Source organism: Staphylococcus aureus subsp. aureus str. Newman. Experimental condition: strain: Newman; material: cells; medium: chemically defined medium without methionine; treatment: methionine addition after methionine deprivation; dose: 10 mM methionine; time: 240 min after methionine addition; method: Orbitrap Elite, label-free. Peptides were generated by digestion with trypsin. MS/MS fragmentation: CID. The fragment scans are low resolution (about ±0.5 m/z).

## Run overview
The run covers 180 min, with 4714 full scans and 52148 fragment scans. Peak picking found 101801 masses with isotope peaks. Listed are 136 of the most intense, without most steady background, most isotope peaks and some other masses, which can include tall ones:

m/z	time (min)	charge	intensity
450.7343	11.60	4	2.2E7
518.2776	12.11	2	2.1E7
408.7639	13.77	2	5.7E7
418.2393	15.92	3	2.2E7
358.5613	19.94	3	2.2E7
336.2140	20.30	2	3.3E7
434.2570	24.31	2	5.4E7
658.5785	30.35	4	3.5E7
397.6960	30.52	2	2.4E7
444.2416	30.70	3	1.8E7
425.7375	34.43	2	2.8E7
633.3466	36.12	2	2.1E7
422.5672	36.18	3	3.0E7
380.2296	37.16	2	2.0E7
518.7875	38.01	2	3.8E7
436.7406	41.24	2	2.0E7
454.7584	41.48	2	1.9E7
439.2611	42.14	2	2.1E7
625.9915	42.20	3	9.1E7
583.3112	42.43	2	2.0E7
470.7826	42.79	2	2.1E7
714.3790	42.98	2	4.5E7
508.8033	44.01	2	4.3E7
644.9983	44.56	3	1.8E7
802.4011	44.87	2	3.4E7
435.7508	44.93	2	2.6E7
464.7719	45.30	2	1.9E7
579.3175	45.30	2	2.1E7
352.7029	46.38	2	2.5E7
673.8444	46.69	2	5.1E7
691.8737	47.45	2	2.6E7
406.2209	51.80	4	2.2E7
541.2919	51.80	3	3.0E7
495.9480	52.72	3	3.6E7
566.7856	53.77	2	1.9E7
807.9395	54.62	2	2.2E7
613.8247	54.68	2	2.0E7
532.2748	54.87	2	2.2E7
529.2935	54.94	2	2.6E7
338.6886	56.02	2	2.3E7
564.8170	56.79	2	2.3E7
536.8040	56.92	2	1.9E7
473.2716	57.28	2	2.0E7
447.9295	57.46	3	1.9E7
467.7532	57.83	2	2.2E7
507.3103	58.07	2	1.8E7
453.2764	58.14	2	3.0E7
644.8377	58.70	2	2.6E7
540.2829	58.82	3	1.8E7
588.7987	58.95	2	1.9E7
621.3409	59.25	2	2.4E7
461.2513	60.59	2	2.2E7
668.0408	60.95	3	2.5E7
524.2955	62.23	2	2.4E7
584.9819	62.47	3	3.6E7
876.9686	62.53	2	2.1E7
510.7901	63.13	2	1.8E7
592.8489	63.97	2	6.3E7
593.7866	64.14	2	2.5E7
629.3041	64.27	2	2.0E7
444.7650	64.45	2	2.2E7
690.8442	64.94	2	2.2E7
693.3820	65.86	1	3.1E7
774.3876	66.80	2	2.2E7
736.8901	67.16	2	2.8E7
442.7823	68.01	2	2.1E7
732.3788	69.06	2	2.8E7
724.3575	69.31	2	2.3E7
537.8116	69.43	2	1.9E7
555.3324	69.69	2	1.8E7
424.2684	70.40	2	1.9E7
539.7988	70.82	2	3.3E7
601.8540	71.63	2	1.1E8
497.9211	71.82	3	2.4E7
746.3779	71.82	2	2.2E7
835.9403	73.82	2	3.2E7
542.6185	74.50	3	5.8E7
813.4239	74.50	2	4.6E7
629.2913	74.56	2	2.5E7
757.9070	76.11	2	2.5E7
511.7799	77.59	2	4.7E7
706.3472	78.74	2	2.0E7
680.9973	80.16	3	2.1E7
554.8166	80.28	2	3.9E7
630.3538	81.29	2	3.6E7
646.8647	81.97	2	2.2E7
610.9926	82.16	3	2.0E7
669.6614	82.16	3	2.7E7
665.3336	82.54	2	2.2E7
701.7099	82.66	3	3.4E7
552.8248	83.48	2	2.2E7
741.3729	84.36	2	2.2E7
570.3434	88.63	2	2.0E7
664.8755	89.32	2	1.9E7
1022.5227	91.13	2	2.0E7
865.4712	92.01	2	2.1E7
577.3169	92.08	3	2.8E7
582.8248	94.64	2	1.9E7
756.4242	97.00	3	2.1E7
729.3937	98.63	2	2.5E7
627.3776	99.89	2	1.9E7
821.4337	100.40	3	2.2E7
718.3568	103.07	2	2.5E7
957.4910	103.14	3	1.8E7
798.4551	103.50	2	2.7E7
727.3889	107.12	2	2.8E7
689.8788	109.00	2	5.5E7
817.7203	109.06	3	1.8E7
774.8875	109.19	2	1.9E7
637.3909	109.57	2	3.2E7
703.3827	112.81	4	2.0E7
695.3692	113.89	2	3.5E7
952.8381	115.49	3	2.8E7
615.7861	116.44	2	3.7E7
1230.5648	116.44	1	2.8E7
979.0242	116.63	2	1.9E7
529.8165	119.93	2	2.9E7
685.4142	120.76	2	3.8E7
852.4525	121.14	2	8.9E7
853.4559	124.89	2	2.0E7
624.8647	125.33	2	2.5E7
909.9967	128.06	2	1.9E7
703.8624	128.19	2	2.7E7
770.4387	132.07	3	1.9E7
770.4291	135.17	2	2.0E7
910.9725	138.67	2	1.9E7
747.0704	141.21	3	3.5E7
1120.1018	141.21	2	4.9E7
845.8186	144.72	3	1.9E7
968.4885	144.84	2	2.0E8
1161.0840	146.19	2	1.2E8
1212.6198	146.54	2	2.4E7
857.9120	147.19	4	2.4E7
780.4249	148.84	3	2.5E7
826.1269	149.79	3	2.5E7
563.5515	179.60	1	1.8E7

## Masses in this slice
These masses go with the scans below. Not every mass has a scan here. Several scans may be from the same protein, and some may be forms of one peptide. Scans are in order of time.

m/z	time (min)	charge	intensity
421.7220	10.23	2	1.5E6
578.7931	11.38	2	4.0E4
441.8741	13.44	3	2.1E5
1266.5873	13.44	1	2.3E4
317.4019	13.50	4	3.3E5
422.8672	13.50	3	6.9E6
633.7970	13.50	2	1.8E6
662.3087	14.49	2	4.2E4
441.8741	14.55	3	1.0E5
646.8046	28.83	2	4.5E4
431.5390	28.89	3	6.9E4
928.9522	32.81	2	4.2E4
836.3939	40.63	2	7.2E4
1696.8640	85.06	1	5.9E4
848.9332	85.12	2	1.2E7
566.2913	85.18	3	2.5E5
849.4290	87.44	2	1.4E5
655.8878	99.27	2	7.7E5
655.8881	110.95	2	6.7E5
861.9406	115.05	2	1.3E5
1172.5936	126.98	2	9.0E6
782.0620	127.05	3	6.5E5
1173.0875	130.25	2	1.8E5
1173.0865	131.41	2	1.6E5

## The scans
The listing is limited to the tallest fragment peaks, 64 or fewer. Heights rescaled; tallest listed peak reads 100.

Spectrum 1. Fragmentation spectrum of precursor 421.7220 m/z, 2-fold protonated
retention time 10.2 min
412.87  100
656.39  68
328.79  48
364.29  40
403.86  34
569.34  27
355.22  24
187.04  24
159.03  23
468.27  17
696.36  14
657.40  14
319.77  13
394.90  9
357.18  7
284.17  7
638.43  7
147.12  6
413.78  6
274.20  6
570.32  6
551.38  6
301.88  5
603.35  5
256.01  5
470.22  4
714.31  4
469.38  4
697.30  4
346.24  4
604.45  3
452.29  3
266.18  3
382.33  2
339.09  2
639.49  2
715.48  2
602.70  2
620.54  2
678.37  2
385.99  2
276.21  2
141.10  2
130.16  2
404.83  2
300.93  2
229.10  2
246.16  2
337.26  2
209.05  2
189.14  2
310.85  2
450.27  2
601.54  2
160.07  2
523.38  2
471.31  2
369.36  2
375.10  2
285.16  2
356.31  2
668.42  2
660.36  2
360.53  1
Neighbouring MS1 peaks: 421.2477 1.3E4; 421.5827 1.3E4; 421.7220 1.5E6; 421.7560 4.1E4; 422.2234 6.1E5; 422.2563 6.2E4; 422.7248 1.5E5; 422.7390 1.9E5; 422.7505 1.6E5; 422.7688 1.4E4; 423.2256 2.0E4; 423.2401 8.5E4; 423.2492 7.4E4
Call: DASTLAHK
Estimated probability: 99%
From: Alkyl hydroperoxide reductase C (ahpC, P0A0B5)
Ion assignments: 147.12 y1; 284.17 y2; 355.22 y3; 468.27 y4; 569.34 y5; 656.39 y6; 328.79 y6²⁺; 364.29 y7²⁺; 187.04 b2; 274.20 b3; 696.36 b7; 130.16 y1-NH3; 266.18 y2-H2O; 551.38 y5-H2O; 638.43 y6-H2O; 319.77 y6-H2O²⁺; 256.01 b3-H2O; 357.18 b4-H2O; 470.22 b5-H2O; 678.37 b7-H2O; 159.03 a2; 412.87 parent-H2O²⁺; 356.31 y3 13C; 469.38 y4 13C; 471.31 b5-H2O 13C; 570.32 y5 13C; 639.49 y6-H2O 13C; 657.40 y6 13C; 697.30 b7 13C

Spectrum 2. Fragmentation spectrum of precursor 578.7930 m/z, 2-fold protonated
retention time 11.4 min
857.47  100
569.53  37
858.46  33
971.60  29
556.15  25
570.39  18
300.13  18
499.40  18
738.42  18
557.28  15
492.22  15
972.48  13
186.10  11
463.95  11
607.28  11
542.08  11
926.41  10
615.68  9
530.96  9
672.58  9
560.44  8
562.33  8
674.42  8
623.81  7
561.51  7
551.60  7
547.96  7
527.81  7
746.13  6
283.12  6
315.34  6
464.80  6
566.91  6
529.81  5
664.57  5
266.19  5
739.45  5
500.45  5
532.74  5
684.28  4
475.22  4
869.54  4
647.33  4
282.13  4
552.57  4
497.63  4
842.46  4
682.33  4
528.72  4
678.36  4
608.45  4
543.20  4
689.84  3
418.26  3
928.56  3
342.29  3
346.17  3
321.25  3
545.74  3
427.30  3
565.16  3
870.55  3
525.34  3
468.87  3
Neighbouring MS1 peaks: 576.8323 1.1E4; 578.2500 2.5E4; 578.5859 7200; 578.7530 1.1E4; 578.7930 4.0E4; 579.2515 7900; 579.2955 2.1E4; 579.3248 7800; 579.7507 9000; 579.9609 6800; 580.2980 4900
Call: K(cam)NPGEVC(cam)PAK
Estimated probability: 20%
Alternatives: (cam)-KNPGEVC(cam)PAK [15%]
From: Alkyl hydroperoxide reductase C (ahpC, P0A0B5), if the peptide is right
Ion assignments for the first candidate: 315.34 y3; 475.22 y4; 857.47 y8; 971.60 y9; 300.13 b2; 682.33 b6; 842.46 b7; 282.13 b2-H2O; 283.12 b2-NH3; 569.53 parent-H2O²⁺; 858.46 y8 13C; 972.48 y9 13C

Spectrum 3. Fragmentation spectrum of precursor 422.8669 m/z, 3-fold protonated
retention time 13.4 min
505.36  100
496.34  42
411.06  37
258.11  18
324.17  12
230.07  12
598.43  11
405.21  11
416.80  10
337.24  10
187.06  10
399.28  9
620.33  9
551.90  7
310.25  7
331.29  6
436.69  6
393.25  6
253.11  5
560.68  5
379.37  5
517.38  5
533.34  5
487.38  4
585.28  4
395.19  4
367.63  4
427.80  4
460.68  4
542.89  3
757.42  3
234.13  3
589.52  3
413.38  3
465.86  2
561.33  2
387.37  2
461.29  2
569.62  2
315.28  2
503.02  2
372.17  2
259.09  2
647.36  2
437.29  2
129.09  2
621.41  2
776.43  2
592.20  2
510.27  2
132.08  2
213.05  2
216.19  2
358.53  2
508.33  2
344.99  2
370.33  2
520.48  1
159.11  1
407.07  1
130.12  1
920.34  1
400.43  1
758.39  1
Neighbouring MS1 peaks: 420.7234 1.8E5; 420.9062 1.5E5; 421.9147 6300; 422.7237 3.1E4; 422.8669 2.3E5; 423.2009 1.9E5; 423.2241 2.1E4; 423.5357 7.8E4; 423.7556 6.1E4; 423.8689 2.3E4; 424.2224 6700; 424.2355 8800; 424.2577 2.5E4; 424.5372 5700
Call: AWHDHSDAISK
Estimated probability: 99%
From: Alkyl hydroperoxide reductase C (ahpC, P0A0B5)
Ion assignments: 234.13 y2; 533.34 y5; 620.33 y6; 757.42 y7; 379.37 y7²⁺; 436.69 y8²⁺; 505.36 y9²⁺; 337.24 y9³⁺; 598.43 y10²⁺; 399.28 y10³⁺; 258.11 b2; 395.19 b3; 324.17 b5²⁺; 367.63 b6²⁺; 460.68 b8²⁺; 517.38 b9²⁺; 560.68 b10²⁺; 496.34 y9-H2O²⁺; 230.07 a2; 621.41 y6 13C; 758.39 y7 13C

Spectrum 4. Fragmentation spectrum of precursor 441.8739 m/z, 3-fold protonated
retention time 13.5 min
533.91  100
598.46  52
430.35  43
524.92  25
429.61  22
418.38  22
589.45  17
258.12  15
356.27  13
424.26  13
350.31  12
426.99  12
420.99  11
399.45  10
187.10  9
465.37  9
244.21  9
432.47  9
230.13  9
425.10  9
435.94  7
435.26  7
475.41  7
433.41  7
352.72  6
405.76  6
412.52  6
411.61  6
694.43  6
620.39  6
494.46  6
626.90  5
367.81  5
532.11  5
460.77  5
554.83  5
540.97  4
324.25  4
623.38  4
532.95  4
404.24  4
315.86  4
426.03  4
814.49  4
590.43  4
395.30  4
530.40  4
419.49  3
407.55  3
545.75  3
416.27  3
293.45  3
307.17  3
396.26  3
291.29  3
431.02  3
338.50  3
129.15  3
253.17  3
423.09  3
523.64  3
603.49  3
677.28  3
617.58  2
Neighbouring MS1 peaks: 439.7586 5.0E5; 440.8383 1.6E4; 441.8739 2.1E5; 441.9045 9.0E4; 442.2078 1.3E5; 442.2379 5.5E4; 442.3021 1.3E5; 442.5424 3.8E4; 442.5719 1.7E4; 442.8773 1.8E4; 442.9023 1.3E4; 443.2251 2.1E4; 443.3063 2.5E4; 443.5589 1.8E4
Call: unassigned

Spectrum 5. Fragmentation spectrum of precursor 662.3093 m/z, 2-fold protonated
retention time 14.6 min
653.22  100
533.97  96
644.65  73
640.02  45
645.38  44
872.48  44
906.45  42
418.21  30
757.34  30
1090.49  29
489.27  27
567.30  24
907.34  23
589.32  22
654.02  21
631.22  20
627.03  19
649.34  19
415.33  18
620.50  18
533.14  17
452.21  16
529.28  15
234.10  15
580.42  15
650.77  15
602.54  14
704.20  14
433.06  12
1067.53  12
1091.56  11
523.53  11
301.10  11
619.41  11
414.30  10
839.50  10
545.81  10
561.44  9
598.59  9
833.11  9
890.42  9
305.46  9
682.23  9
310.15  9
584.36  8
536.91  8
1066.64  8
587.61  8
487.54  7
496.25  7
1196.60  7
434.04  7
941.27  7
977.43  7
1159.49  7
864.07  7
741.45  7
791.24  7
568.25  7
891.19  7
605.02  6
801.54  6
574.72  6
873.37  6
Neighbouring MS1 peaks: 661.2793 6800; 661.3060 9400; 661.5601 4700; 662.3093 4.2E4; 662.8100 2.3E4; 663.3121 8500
Against scan 3, the neutral mass is about 57.03 Da heavier. Recurring here: scan 3's y2, y5, y6 and y7. Moved by the same mass, divided by the ion's charge: that scan's b3 to 452.21, b8²⁺ to 489.27, b9²⁺ to 545.81, b10²⁺ to 589.32, y9²⁺ to 533.97.
Call: AWH(cam)DHSDAISK
Estimated probability: 90%
From: Alkyl hydroperoxide reductase C (ahpC, P0A0B5)
Ion assignments: 234.10 y2; 418.21 y4; 533.14 y5; 620.50 y6; 757.34 y7; 872.48 y8; 1066.64 y9; 533.97 y9²⁺; 627.03 y10²⁺; 452.21 b3; 567.30 b4; 704.20 b5; 791.24 b6; 906.45 b7; 977.43 b8; 489.27 b8²⁺; 1090.49 b9; 545.81 b9²⁺; 589.32 b10²⁺; 1159.49 b10-H2O; 653.22 parent-H2O²⁺; 568.25 b4 13C; 873.37 y8 13C; 907.34 b7 13C; 1091.56 b9 13C

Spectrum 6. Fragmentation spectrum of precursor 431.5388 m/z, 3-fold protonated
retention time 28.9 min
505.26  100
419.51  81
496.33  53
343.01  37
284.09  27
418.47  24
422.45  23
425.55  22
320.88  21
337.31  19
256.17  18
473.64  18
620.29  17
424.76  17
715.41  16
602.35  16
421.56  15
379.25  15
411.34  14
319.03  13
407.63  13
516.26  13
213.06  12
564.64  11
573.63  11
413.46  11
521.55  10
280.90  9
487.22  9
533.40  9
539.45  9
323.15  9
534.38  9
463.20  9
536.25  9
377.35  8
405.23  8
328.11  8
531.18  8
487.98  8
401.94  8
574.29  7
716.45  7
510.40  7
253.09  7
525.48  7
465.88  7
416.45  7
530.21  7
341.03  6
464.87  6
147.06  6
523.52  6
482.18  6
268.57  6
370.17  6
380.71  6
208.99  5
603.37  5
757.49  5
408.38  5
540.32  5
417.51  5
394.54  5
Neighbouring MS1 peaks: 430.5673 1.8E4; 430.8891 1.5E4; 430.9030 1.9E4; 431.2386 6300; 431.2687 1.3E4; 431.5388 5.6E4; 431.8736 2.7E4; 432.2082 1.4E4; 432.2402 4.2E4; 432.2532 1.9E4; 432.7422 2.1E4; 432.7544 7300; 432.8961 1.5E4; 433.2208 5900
Compared with scan 3, the neutral mass is about 26.02 Da heavier. The peaks in common include that scan's y5, y6, y7, y7²⁺ and y9²⁺. Moved by the same mass, divided by the ion's charge: that scan's b2 to 284.09, b6²⁺ to 380.71, b8²⁺ to 473.64.
Call: (+26)-AWHDHSDAISK
Estimated probability: 85%
From: Alkyl hydroperoxide reductase C (ahpC, P0A0B5)
Ion assignments: 147.06 y1; 418.47 y4; 533.40 y5; 620.29 y6; 757.49 y7; 379.25 y7²⁺; 505.26 y9²⁺; 284.09 b2; 536.25 b4; 380.71 b6²⁺; 473.64 b8²⁺; 496.33 y9-H2O²⁺; 256.17 a2; 337.31 b5²⁺ or y9³⁺

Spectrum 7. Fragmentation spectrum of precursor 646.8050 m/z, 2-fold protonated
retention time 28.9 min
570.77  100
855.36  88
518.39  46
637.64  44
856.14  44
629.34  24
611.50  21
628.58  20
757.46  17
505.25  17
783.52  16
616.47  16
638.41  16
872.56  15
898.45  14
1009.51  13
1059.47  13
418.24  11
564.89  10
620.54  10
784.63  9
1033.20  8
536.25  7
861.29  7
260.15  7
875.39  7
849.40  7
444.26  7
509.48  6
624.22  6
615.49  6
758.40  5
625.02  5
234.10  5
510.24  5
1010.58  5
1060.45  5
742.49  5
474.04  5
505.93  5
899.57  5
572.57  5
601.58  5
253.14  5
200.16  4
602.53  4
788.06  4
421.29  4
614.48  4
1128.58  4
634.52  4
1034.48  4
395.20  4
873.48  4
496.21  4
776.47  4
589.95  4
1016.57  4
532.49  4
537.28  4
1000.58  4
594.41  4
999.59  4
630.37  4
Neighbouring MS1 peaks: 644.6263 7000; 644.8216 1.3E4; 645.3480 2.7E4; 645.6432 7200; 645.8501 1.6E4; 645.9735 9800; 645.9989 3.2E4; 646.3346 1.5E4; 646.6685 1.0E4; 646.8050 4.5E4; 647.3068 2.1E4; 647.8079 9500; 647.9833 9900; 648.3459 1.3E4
Call: unidentified

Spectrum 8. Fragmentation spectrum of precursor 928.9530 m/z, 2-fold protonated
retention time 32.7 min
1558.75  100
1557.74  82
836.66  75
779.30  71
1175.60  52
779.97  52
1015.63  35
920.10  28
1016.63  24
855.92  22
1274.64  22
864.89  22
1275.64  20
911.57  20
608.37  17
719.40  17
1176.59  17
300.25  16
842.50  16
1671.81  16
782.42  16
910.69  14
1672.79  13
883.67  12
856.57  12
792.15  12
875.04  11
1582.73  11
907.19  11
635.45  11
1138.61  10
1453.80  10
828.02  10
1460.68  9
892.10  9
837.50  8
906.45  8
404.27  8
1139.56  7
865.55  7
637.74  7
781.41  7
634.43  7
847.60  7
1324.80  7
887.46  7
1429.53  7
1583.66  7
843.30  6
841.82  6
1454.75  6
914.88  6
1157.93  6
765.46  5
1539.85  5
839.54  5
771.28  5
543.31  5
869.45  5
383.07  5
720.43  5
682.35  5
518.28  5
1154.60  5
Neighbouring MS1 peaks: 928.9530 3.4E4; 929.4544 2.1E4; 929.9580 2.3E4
Call: K(cam)NPGEVC(cam)PAKWEEGAK
Estimated probability: 65%
Alternatives: (cam)-KNPGEVC(cam)PAKWEEGAK [25%]
From: Alkyl hydroperoxide reductase C (ahpC, P0A0B5)
Ion assignments for the first candidate: 404.27 y4; 719.40 y6; 847.60 y7; 1015.63 y9; 1175.60 y10; 1274.64 y11; 1460.68 y13; 1557.74 y14; 779.30 y14²⁺; 1671.81 y15; 836.66 y15²⁺; 300.25 b2; 682.35 b6; 842.50 b7; 1138.61 b10; 1324.80 b11; 1453.80 b12; 1582.73 b13; 792.15 b13²⁺; 855.92 b15²⁺; 1539.85 y14-H2O; 920.10 parent-H2O²⁺; 720.43 y6 13C; 843.30 b7 13C; 1016.63 y9 13C; 1139.56 b10 13C; 1176.59 y10 13C; 1275.64 y11 13C; 1454.75 b12 13C; 1583.66 b13 13C; 1672.79 y15 13C

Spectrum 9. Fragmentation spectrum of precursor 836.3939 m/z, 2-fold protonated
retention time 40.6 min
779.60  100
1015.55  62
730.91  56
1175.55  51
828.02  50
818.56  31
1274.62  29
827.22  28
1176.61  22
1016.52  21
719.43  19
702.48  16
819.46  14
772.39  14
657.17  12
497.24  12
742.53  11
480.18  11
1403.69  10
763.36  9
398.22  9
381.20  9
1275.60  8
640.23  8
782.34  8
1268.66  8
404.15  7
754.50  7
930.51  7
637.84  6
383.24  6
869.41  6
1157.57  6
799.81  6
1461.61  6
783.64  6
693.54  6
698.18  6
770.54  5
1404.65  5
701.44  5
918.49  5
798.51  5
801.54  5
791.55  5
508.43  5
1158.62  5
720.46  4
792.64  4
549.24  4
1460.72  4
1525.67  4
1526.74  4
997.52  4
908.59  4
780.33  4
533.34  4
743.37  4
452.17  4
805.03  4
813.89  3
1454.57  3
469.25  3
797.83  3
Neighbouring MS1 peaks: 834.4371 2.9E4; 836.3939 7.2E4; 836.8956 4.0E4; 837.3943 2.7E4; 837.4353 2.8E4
Call: NPGEVC(cam)PAKWEEGAK
Estimated probability: 99%
From: Alkyl hydroperoxide reductase C (ahpC, P0A0B5)
Ion assignments: 404.15 y4; 533.34 y5; 719.43 y6; 918.49 y8; 1015.55 y9; 508.43 y9²⁺; 1175.55 y10; 1274.62 y11; 637.84 y11²⁺; 1403.69 y12; 702.48 y12²⁺; 1460.72 y13; 730.91 y13²⁺; 779.60 y14²⁺; 398.22 b4; 497.24 b5; 657.17 b6; 1268.66 b11; 1454.57 b13; 1525.67 b14; 763.36 b14²⁺; 701.44 y6-H2O; 997.52 y9-H2O; 1157.57 y10-H2O; 381.20 b4-NH3; 480.18 b5-NH3; 640.23 b6-NH3; 469.25 a5; 827.22 parent-H2O²⁺; 720.46 y6 13C; 1016.52 y9 13C; 1176.61 y10 13C; 1275.60 y11 13C; 1404.65 y12 13C; 1526.74 b14 13C

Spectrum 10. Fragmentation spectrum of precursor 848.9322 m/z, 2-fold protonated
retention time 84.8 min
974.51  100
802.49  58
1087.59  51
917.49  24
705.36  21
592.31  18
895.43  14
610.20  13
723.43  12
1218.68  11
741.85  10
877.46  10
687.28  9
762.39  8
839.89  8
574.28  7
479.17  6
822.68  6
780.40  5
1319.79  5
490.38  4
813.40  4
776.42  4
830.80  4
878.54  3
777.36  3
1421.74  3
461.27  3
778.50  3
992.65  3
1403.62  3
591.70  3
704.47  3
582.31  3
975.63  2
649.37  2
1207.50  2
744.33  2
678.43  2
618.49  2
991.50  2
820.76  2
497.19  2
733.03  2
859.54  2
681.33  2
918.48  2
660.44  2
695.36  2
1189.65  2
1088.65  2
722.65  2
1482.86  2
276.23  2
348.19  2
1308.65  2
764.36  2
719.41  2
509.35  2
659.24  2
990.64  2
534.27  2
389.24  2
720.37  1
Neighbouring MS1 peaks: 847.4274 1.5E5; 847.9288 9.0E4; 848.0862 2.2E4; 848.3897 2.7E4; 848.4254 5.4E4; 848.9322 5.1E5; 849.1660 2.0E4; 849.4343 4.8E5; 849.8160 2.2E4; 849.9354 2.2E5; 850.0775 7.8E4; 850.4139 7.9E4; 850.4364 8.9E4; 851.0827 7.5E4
Call: ITYTMIGDPSQTITR
Estimated probability: 99%
From: Alkyl hydroperoxide reductase C (ahpC, P0A0B5)
Ion assignments: 276.23 y2; 389.24 y3; 490.38 y4; 618.49 y5; 802.49 y7; 917.49 y8; 974.51 y9; 1087.59 y10; 1218.68 y11; 1319.79 y12; 741.85 y13²⁺; 479.17 b4; 723.43 b6; 780.40 b7; 895.43 b8; 992.65 b9; 1207.50 b11; 1308.65 b12; 1421.74 b13; 687.28 y6-H2O; 733.03 y13-H2O²⁺; 461.27 b4-H2O; 592.31 b5-H2O; 762.39 b7-H2O; 877.46 b8-H2O; 1403.62 b13-H2O; 582.31 a5; 610.20 b5 or y11²⁺; 705.36 y6 or b6-H2O; 839.89 parent-H2O²⁺; 878.54 b8-H2O 13C; 918.48 y8 13C; 975.63 y9 13C; 1088.65 y10 13C

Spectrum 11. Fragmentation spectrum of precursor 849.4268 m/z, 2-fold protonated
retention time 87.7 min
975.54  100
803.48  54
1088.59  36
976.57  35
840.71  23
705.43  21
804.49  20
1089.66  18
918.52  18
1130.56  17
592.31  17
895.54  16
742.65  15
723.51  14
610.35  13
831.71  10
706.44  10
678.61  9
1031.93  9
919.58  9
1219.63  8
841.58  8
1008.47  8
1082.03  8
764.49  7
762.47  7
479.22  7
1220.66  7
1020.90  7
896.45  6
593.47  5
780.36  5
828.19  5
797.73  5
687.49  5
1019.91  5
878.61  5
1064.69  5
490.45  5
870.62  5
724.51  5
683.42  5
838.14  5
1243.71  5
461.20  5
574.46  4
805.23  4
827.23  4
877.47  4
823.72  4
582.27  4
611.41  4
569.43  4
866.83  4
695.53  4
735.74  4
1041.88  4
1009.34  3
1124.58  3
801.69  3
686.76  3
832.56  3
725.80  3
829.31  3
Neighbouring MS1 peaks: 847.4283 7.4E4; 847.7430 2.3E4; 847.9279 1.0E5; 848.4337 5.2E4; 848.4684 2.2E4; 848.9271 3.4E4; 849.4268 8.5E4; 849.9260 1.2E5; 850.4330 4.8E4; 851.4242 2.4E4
Against scan 10, the neutral mass is about 0.99 Da heavier. The peaks in common include scan 10's b4, b6, b7, b8 and y4.
Call: ITYTMIGDPSQ(deam)TITR
Estimated probability: 95%
From: Alkyl hydroperoxide reductase C (ahpC, P0A0B5)
Ion assignments: 490.45 y4; 706.44 y6; 803.48 y7; 918.52 y8; 975.54 y9; 1088.59 y10; 1219.63 y11; 742.65 y13²⁺; 479.22 b4; 610.35 b5; 723.51 b6; 780.36 b7; 895.54 b8; 461.20 b4-H2O; 592.31 b5-H2O; 705.43 b6-H2O; 762.47 b7-H2O; 877.47 b8-H2O; 582.27 a5; 695.53 a6; 840.71 parent-H2O²⁺; 593.47 b5-H2O 13C; 611.41 b5 13C; 724.51 b6 13C; 804.49 y7 13C; 896.45 b8 13C; 919.58 y8 13C; 976.57 y9 13C; 1089.66 y10 13C; 1220.66 y11 13C

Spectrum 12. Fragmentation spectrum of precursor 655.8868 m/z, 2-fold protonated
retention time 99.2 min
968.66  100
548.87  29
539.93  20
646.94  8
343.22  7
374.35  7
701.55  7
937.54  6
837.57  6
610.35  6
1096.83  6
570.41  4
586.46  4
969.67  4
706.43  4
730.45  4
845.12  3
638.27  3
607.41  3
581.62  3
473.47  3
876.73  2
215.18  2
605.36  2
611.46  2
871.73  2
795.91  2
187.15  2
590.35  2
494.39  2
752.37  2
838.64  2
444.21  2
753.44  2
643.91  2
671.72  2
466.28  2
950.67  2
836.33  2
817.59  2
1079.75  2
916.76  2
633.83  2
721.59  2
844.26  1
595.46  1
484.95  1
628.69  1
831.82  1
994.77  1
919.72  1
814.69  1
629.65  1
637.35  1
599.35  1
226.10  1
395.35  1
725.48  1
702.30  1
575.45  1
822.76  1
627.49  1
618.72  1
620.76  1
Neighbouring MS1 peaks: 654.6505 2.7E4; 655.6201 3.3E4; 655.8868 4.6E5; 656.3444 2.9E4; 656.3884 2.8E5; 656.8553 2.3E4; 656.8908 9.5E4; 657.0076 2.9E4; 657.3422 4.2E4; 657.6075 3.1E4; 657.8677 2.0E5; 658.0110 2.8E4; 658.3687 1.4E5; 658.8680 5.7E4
Call: TLQPGLDLVGK(cam)I
Estimated probability: 90%
From: Alkyl hydroperoxide reductase C (ahpC, P0A0B5)
Ion assignments: 374.35 y3; 473.47 y4; 586.46 y5; 701.55 y6; 871.73 y8; 968.66 y9; 1096.83 y10; 548.87 y10²⁺; 605.36 y11²⁺; 215.18 b2; 343.22 b3; 610.35 b6; 937.54 b9; 539.93 y10-H2O²⁺; 187.15 a2; 646.94 parent-H2O²⁺; 611.46 b6 13C; 969.67 y9 13C

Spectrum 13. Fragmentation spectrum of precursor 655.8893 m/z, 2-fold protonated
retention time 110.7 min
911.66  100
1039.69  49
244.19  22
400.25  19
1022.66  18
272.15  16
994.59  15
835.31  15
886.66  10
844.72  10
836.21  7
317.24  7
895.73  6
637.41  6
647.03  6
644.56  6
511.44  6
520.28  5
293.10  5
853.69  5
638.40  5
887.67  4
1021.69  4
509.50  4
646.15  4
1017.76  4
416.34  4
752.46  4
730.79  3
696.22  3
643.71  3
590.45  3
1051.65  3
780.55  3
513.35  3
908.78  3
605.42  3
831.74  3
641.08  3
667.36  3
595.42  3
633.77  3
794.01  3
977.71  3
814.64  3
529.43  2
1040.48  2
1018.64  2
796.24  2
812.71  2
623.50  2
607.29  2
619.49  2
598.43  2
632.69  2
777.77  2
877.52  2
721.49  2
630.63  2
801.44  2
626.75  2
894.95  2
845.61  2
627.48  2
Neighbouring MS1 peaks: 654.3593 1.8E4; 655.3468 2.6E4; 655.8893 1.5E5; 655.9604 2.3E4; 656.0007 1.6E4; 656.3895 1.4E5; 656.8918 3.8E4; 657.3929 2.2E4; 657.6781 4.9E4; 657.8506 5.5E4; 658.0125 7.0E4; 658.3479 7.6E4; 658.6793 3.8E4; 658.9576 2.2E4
Call: (cam)-TLQPGLDLVGKI
Estimated probability: 50%
From: Alkyl hydroperoxide reductase C (ahpC, P0A0B5), if the peptide is right
Ion assignments: 317.24 y3; 416.34 y4; 529.43 y5; 644.56 y6; 814.64 y8; 911.66 y9; 1039.69 y10; 272.15 b2; 400.25 b3; 667.36 b6; 994.59 b9; 1051.65 b10; 1021.69 y10-H2O; 1022.66 y10-NH3; 877.52 b8-H2O; 244.19 a2

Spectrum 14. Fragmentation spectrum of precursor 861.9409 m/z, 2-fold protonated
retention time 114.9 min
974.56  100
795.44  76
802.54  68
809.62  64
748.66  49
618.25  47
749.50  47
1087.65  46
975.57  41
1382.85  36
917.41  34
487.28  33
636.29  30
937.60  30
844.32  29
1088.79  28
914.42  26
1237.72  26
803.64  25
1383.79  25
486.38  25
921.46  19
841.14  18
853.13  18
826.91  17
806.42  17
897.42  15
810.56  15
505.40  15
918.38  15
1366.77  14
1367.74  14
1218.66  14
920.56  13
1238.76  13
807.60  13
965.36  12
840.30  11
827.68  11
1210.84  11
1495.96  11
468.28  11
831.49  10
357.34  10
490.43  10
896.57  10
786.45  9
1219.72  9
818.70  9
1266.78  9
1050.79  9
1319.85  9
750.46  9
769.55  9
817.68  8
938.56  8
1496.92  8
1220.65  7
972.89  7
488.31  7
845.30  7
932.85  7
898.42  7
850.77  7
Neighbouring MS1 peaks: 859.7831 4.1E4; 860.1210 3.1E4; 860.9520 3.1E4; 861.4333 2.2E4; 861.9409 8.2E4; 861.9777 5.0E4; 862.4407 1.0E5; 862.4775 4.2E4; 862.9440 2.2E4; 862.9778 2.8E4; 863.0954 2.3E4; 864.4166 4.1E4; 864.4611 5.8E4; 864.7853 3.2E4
Relative to scan 10, the neutral mass is about 26.02 Da heavier. Shared peaks include scan 10's y4, y7, y8, y9, y10, y11 and y12. Shifted by that mass: scan 10's b4 to 505.40, b7 to 806.42, b8 to 921.46.
Call: (+26)-ITYTMIGDPSQTITR
Estimated probability: 85%
From: Alkyl hydroperoxide reductase C (ahpC, P0A0B5)
Ion assignments: 490.43 y4; 802.54 y7; 917.41 y8; 974.56 y9; 1087.65 y10; 1218.66 y11; 1319.85 y12; 505.40 b4; 636.29 b5; 806.42 b7; 921.46 b8; 487.28 b4-H2O; 618.25 y5 or b5-H2O; 853.13 parent-H2O²⁺; 488.31 b4-H2O 13C; 803.64 y7 13C; 918.38 y8 13C; 975.57 y9 13C; 1088.79 y10 13C; 1219.72 y11 13C

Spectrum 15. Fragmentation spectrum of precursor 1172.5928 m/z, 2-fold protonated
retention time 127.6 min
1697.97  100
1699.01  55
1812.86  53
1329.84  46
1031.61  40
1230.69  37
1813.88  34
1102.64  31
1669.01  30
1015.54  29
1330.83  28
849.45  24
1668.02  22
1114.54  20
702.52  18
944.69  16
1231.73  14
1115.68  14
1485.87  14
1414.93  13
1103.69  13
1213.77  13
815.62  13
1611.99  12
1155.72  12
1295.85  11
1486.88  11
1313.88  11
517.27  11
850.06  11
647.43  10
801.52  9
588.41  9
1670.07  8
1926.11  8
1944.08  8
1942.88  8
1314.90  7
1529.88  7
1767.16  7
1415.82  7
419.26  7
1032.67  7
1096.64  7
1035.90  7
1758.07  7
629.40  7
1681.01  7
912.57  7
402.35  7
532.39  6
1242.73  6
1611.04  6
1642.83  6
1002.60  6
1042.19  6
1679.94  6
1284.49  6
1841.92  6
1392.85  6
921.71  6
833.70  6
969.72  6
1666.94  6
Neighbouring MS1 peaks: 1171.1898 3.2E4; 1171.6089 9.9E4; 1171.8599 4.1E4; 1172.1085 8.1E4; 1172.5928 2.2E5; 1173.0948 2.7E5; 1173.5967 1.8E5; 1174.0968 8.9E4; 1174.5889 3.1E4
Call: GTFIIDPDGVVQASEINADGIGR
Estimated probability: 99%
From: Alkyl hydroperoxide reductase C (ahpC, P0A0B5)
Ion assignments: 402.35 y4; 517.27 y5; 588.41 y6; 702.52 y7; 815.62 y8; 944.69 y9; 1031.61 y10; 1102.64 y11; 1230.69 y12; 1329.84 y13; 1485.87 y15; 1697.97 y17; 849.45 y17²⁺; 1812.86 y18; 1926.11 y19; 419.26 b4; 532.39 b5; 647.43 b6; 1015.54 b10; 1114.54 b11; 1242.73 b12; 1313.88 b13; 1529.88 b15; 1642.83 b16; 1942.88 b19; 1213.77 y12-NH3; 1679.94 y17-H2O; 629.40 b6-H2O; 1096.64 b11-H2O; 1295.85 b13-H2O; 1032.67 y10 13C; 1103.69 y11 13C; 1115.68 b11 13C; 1231.73 y12 13C; 1314.90 b13 13C; 1330.83 y13 13C; 1486.88 y15 13C; 1699.01 y17 13C; 1813.88 y18 13C

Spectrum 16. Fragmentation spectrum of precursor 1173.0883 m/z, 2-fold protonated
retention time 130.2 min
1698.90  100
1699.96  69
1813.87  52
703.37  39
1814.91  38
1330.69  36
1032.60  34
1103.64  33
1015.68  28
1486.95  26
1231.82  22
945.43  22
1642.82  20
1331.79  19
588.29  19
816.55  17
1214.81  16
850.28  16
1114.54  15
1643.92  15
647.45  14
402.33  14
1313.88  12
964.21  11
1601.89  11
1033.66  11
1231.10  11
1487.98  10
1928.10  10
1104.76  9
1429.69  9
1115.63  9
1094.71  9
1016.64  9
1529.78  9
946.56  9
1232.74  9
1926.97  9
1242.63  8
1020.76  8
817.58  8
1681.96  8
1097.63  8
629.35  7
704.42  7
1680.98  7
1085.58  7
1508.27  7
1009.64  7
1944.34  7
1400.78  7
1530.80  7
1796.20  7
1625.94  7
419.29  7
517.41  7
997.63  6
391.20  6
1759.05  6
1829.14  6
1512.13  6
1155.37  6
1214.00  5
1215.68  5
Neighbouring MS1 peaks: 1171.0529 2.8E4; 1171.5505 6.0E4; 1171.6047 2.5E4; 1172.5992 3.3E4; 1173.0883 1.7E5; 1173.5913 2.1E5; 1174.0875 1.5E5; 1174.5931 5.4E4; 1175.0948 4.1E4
Relative to scan 15, this peptide measures about 0.99 Da heavier. The peaks in common include scan 15's b11, b12, b13, b15, b16, y4, y5 and y6.
Call: GTFIIDPDGVVQASEIN(deam)ADGIGR
Estimated probability: 99%
From: Alkyl hydroperoxide reductase C (ahpC, P0A0B5)
Ion assignments: 402.33 y4; 517.41 y5; 588.29 y6; 703.37 y7; 816.55 y8; 945.43 y9; 1032.60 y10; 1103.64 y11; 1231.82 y12; 1330.69 y13; 1429.69 y14; 1486.95 y15; 1601.89 y16; 1698.90 y17; 850.28 y17²⁺; 1813.87 y18; 964.21 y19²⁺; 1020.76 y20²⁺; 419.29 b4; 647.45 b6; 1015.68 b10; 1114.54 b11; 1242.63 b12; 1313.88 b13; 1400.78 b14; 1529.78 b15; 1642.82 b16; 1829.14 b18; 1085.58 y11-H2O; 1680.98 y17-H2O; 629.35 b6-H2O; 997.63 b10-H2O; 1097.63 b11-NH3; 1625.94 b16-NH3; 391.20 a4; 1214.81 a12 or y12-NH3; 1926.97 y19 or b19-NH3; 704.42 y7 13C; 817.58 y8 13C; 946.56 y9 13C; 1016.64 b10 13C; 1033.66 y10 13C; 1104.76 y11 13C; 1115.63 b11 13C; 1232.74 y12 13C; 1331.79 y13 13C; 1487.98 y15 13C; 1530.80 b15 13C; 1643.92 b16 13C; 1699.96 y17 13C; 1814.91 y18 13C

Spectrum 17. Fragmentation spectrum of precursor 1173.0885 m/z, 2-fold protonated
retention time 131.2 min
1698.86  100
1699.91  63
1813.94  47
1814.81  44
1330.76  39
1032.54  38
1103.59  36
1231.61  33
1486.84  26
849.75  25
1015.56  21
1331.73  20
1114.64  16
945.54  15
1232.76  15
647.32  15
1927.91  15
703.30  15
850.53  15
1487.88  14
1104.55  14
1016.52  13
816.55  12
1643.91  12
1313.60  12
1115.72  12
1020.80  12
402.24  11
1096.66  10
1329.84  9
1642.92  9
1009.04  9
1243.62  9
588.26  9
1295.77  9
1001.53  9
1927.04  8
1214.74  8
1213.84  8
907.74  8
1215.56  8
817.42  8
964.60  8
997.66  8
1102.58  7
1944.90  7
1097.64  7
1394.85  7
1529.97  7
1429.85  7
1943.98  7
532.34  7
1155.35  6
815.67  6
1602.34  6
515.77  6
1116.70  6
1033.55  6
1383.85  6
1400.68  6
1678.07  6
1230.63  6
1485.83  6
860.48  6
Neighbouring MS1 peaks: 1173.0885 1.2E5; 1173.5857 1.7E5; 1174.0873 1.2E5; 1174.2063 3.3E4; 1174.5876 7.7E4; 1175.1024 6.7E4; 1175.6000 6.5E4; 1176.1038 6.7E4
Same precursor as scan 16. Recurring here: that scan's y11, y12, y13, y14, y15, y17, y18 and y20²⁺.
Call: GTFIIDPDGVVQASEIN(deam)ADGIGR
Estimated probability: 98%
From: Alkyl hydroperoxide reductase C (ahpC, P0A0B5)
Ion assignments: 402.24 y4; 588.26 y6; 703.30 y7; 816.55 y8; 945.54 y9; 1032.54 y10; 1103.59 y11; 1231.61 y12; 1330.76 y13; 1429.85 y14; 1486.84 y15; 1698.86 y17; 1813.94 y18; 907.74 y18²⁺; 1927.04 y19; 1020.80 y20²⁺; 532.34 b5; 647.32 b6; 1015.56 b10; 1114.64 b11; 1400.68 b14; 1529.97 b15; 1642.92 b16; 1943.98 b19; 997.66 b10-H2O; 1096.66 b11-H2O; 1295.77 b13-H2O; 1383.85 b14-NH3; 1214.74 a12; 1313.60 b13 or y13-NH3; 817.42 y8 13C; 1016.52 b10 13C; 1033.55 y10 13C; 1104.55 y11 13C; 1115.72 b11 13C; 1232.76 y12 13C; 1331.73 y13 13C; 1487.88 y15 13C; 1699.91 y17 13C; 1814.81 y18 13C; 1944.90 b19 13C

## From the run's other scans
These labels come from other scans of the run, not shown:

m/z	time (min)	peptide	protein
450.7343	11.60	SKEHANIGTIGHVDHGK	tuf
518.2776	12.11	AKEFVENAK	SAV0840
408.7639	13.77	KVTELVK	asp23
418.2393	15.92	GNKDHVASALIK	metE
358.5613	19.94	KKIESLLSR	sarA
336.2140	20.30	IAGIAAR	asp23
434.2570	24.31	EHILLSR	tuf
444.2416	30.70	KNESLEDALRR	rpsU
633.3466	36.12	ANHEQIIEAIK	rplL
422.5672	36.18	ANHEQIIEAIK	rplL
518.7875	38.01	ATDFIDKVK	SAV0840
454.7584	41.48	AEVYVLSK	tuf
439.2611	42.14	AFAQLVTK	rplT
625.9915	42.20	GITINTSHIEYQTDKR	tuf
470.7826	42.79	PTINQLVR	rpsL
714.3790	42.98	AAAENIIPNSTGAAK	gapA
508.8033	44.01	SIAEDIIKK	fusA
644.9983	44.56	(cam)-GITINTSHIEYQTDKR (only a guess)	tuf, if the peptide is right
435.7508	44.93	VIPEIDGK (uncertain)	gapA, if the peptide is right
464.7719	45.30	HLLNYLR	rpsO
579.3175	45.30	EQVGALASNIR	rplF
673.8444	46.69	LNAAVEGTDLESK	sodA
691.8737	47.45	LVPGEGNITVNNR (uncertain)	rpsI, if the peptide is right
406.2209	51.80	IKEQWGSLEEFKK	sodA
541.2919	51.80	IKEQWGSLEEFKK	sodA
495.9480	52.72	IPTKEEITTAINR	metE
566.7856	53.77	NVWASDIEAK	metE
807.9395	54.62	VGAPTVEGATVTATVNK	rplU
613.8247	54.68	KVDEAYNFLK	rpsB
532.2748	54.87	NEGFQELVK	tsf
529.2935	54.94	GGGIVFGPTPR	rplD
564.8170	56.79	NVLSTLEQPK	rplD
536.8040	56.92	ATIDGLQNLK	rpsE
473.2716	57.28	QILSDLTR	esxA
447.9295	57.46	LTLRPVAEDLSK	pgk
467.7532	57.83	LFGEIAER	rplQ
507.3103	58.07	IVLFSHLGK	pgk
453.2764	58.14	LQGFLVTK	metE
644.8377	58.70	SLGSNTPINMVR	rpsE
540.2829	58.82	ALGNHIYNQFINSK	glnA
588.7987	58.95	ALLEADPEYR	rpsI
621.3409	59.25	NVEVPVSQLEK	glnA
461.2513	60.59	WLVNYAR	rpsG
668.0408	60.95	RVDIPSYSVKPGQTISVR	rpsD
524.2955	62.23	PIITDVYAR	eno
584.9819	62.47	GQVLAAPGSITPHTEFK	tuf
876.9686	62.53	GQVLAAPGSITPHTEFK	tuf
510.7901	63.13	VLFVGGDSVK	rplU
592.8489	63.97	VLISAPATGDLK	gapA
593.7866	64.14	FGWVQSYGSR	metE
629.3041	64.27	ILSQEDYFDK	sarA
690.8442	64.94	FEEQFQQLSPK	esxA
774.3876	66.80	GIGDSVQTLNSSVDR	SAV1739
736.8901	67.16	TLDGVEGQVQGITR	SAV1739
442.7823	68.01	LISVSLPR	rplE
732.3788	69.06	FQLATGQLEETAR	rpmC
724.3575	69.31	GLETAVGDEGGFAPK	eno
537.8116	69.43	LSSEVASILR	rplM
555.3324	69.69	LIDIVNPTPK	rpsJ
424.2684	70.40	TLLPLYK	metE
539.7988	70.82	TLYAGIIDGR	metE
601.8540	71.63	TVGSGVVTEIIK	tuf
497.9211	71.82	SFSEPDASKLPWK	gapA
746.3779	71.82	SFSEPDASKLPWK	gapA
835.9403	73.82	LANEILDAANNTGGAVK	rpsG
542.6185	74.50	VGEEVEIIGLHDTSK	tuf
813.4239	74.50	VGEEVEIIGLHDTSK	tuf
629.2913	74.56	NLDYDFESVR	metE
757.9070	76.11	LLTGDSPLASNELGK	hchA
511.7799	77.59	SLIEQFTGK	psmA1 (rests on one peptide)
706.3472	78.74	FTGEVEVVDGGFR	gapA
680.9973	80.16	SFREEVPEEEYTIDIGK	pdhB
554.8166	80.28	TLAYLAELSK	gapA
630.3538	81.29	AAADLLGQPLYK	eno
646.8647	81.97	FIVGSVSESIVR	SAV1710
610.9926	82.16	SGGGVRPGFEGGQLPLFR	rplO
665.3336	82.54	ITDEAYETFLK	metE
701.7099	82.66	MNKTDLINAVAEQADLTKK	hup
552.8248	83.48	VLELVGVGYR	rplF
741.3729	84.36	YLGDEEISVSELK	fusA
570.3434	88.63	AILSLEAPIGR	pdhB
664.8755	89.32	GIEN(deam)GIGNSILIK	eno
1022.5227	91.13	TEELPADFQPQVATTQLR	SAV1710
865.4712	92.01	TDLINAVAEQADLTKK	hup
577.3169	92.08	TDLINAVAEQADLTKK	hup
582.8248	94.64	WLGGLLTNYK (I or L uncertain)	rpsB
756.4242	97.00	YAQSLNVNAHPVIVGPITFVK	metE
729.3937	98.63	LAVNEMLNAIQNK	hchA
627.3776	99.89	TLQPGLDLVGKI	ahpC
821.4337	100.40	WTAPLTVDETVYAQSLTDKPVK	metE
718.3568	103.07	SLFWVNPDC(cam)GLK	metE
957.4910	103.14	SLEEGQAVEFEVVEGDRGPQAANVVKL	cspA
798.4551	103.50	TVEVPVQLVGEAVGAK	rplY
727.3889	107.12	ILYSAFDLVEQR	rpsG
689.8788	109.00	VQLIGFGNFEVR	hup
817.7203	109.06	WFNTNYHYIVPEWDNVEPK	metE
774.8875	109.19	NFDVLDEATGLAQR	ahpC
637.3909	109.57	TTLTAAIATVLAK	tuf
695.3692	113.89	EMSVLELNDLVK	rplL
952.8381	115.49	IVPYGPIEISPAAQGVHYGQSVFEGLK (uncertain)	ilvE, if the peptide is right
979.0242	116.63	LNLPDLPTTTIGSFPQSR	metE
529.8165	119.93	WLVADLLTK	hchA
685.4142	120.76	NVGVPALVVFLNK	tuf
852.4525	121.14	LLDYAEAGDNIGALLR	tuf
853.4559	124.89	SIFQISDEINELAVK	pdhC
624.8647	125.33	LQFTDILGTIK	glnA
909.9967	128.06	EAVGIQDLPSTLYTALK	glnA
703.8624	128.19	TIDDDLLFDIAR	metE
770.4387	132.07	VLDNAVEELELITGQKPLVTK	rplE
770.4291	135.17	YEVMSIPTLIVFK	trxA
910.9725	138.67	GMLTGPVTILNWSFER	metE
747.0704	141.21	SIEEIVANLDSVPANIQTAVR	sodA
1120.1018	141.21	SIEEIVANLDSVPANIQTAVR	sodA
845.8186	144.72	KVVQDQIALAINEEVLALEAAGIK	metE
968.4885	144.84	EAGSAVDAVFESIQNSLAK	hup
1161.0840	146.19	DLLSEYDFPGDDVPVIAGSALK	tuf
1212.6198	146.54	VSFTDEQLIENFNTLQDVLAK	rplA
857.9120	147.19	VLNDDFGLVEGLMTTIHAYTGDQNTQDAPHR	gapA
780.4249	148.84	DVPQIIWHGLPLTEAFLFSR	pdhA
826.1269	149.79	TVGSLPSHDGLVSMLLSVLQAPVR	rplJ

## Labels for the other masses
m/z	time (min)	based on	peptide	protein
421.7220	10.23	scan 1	DASTLAHK	ahpC
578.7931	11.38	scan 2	K(cam)NPGEVC(cam)PAK (only a guess)	ahpC, if the peptide is right
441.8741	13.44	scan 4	unknown	-
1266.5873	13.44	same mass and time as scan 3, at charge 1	AWHDHSDAISK	ahpC
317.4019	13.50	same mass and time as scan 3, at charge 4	AWHDHSDAISK	ahpC
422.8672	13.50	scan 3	AWHDHSDAISK	ahpC
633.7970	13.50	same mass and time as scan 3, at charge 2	AWHDHSDAISK	ahpC
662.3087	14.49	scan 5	AWH(cam)DHSDAISK	ahpC
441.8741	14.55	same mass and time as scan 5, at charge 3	AWH(cam)DHSDAISK	ahpC
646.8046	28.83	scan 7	unknown	-
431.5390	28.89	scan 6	(+26)-AWHDHSDAISK	ahpC
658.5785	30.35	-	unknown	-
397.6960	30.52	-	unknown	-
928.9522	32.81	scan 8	K(cam)NPGEVC(cam)PAKWEEGAK (site uncertain)	ahpC
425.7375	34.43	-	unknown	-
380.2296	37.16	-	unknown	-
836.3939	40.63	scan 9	NPGEVC(cam)PAKWEEGAK	ahpC
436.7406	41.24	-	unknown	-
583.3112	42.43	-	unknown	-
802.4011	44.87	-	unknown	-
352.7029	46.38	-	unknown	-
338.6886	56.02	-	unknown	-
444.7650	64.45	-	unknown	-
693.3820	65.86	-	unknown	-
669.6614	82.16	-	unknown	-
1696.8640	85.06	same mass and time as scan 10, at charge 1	ITYTMIGDPSQTITR	ahpC
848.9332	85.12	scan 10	ITYTMIGDPSQTITR	ahpC
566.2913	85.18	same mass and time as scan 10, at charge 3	ITYTMIGDPSQTITR	ahpC
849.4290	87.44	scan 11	ITYTMIGDPSQ(deam)TITR	ahpC
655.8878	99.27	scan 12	TLQPGLDLVGK(cam)I	ahpC
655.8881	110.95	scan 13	(cam)-TLQPGLDLVGKI (only a guess)	ahpC, if the peptide is right
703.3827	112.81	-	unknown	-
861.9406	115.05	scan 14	(+26)-ITYTMIGDPSQTITR	ahpC
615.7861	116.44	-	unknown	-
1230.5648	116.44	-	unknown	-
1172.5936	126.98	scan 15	GTFIIDPDGVVQASEINADGIGR	ahpC
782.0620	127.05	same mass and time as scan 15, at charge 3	GTFIIDPDGVVQASEINADGIGR	ahpC
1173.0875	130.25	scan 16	GTFIIDPDGVVQASEIN(deam)ADGIGR	ahpC
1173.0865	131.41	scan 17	GTFIIDPDGVVQASEIN(deam)ADGIGR	ahpC
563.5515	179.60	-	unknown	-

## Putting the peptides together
- Scans 1, 3, 5, 6, 8, 9, 10, 11, 12, 14, 15, 16 and 17: 7 peptides of Alkyl hydroperoxide reductase C (ahpC, P0A0B5). These scans cover residues 83-108, 123-153 and 162-189 of its 189 residues. Scans 2 and 13 may belong here too.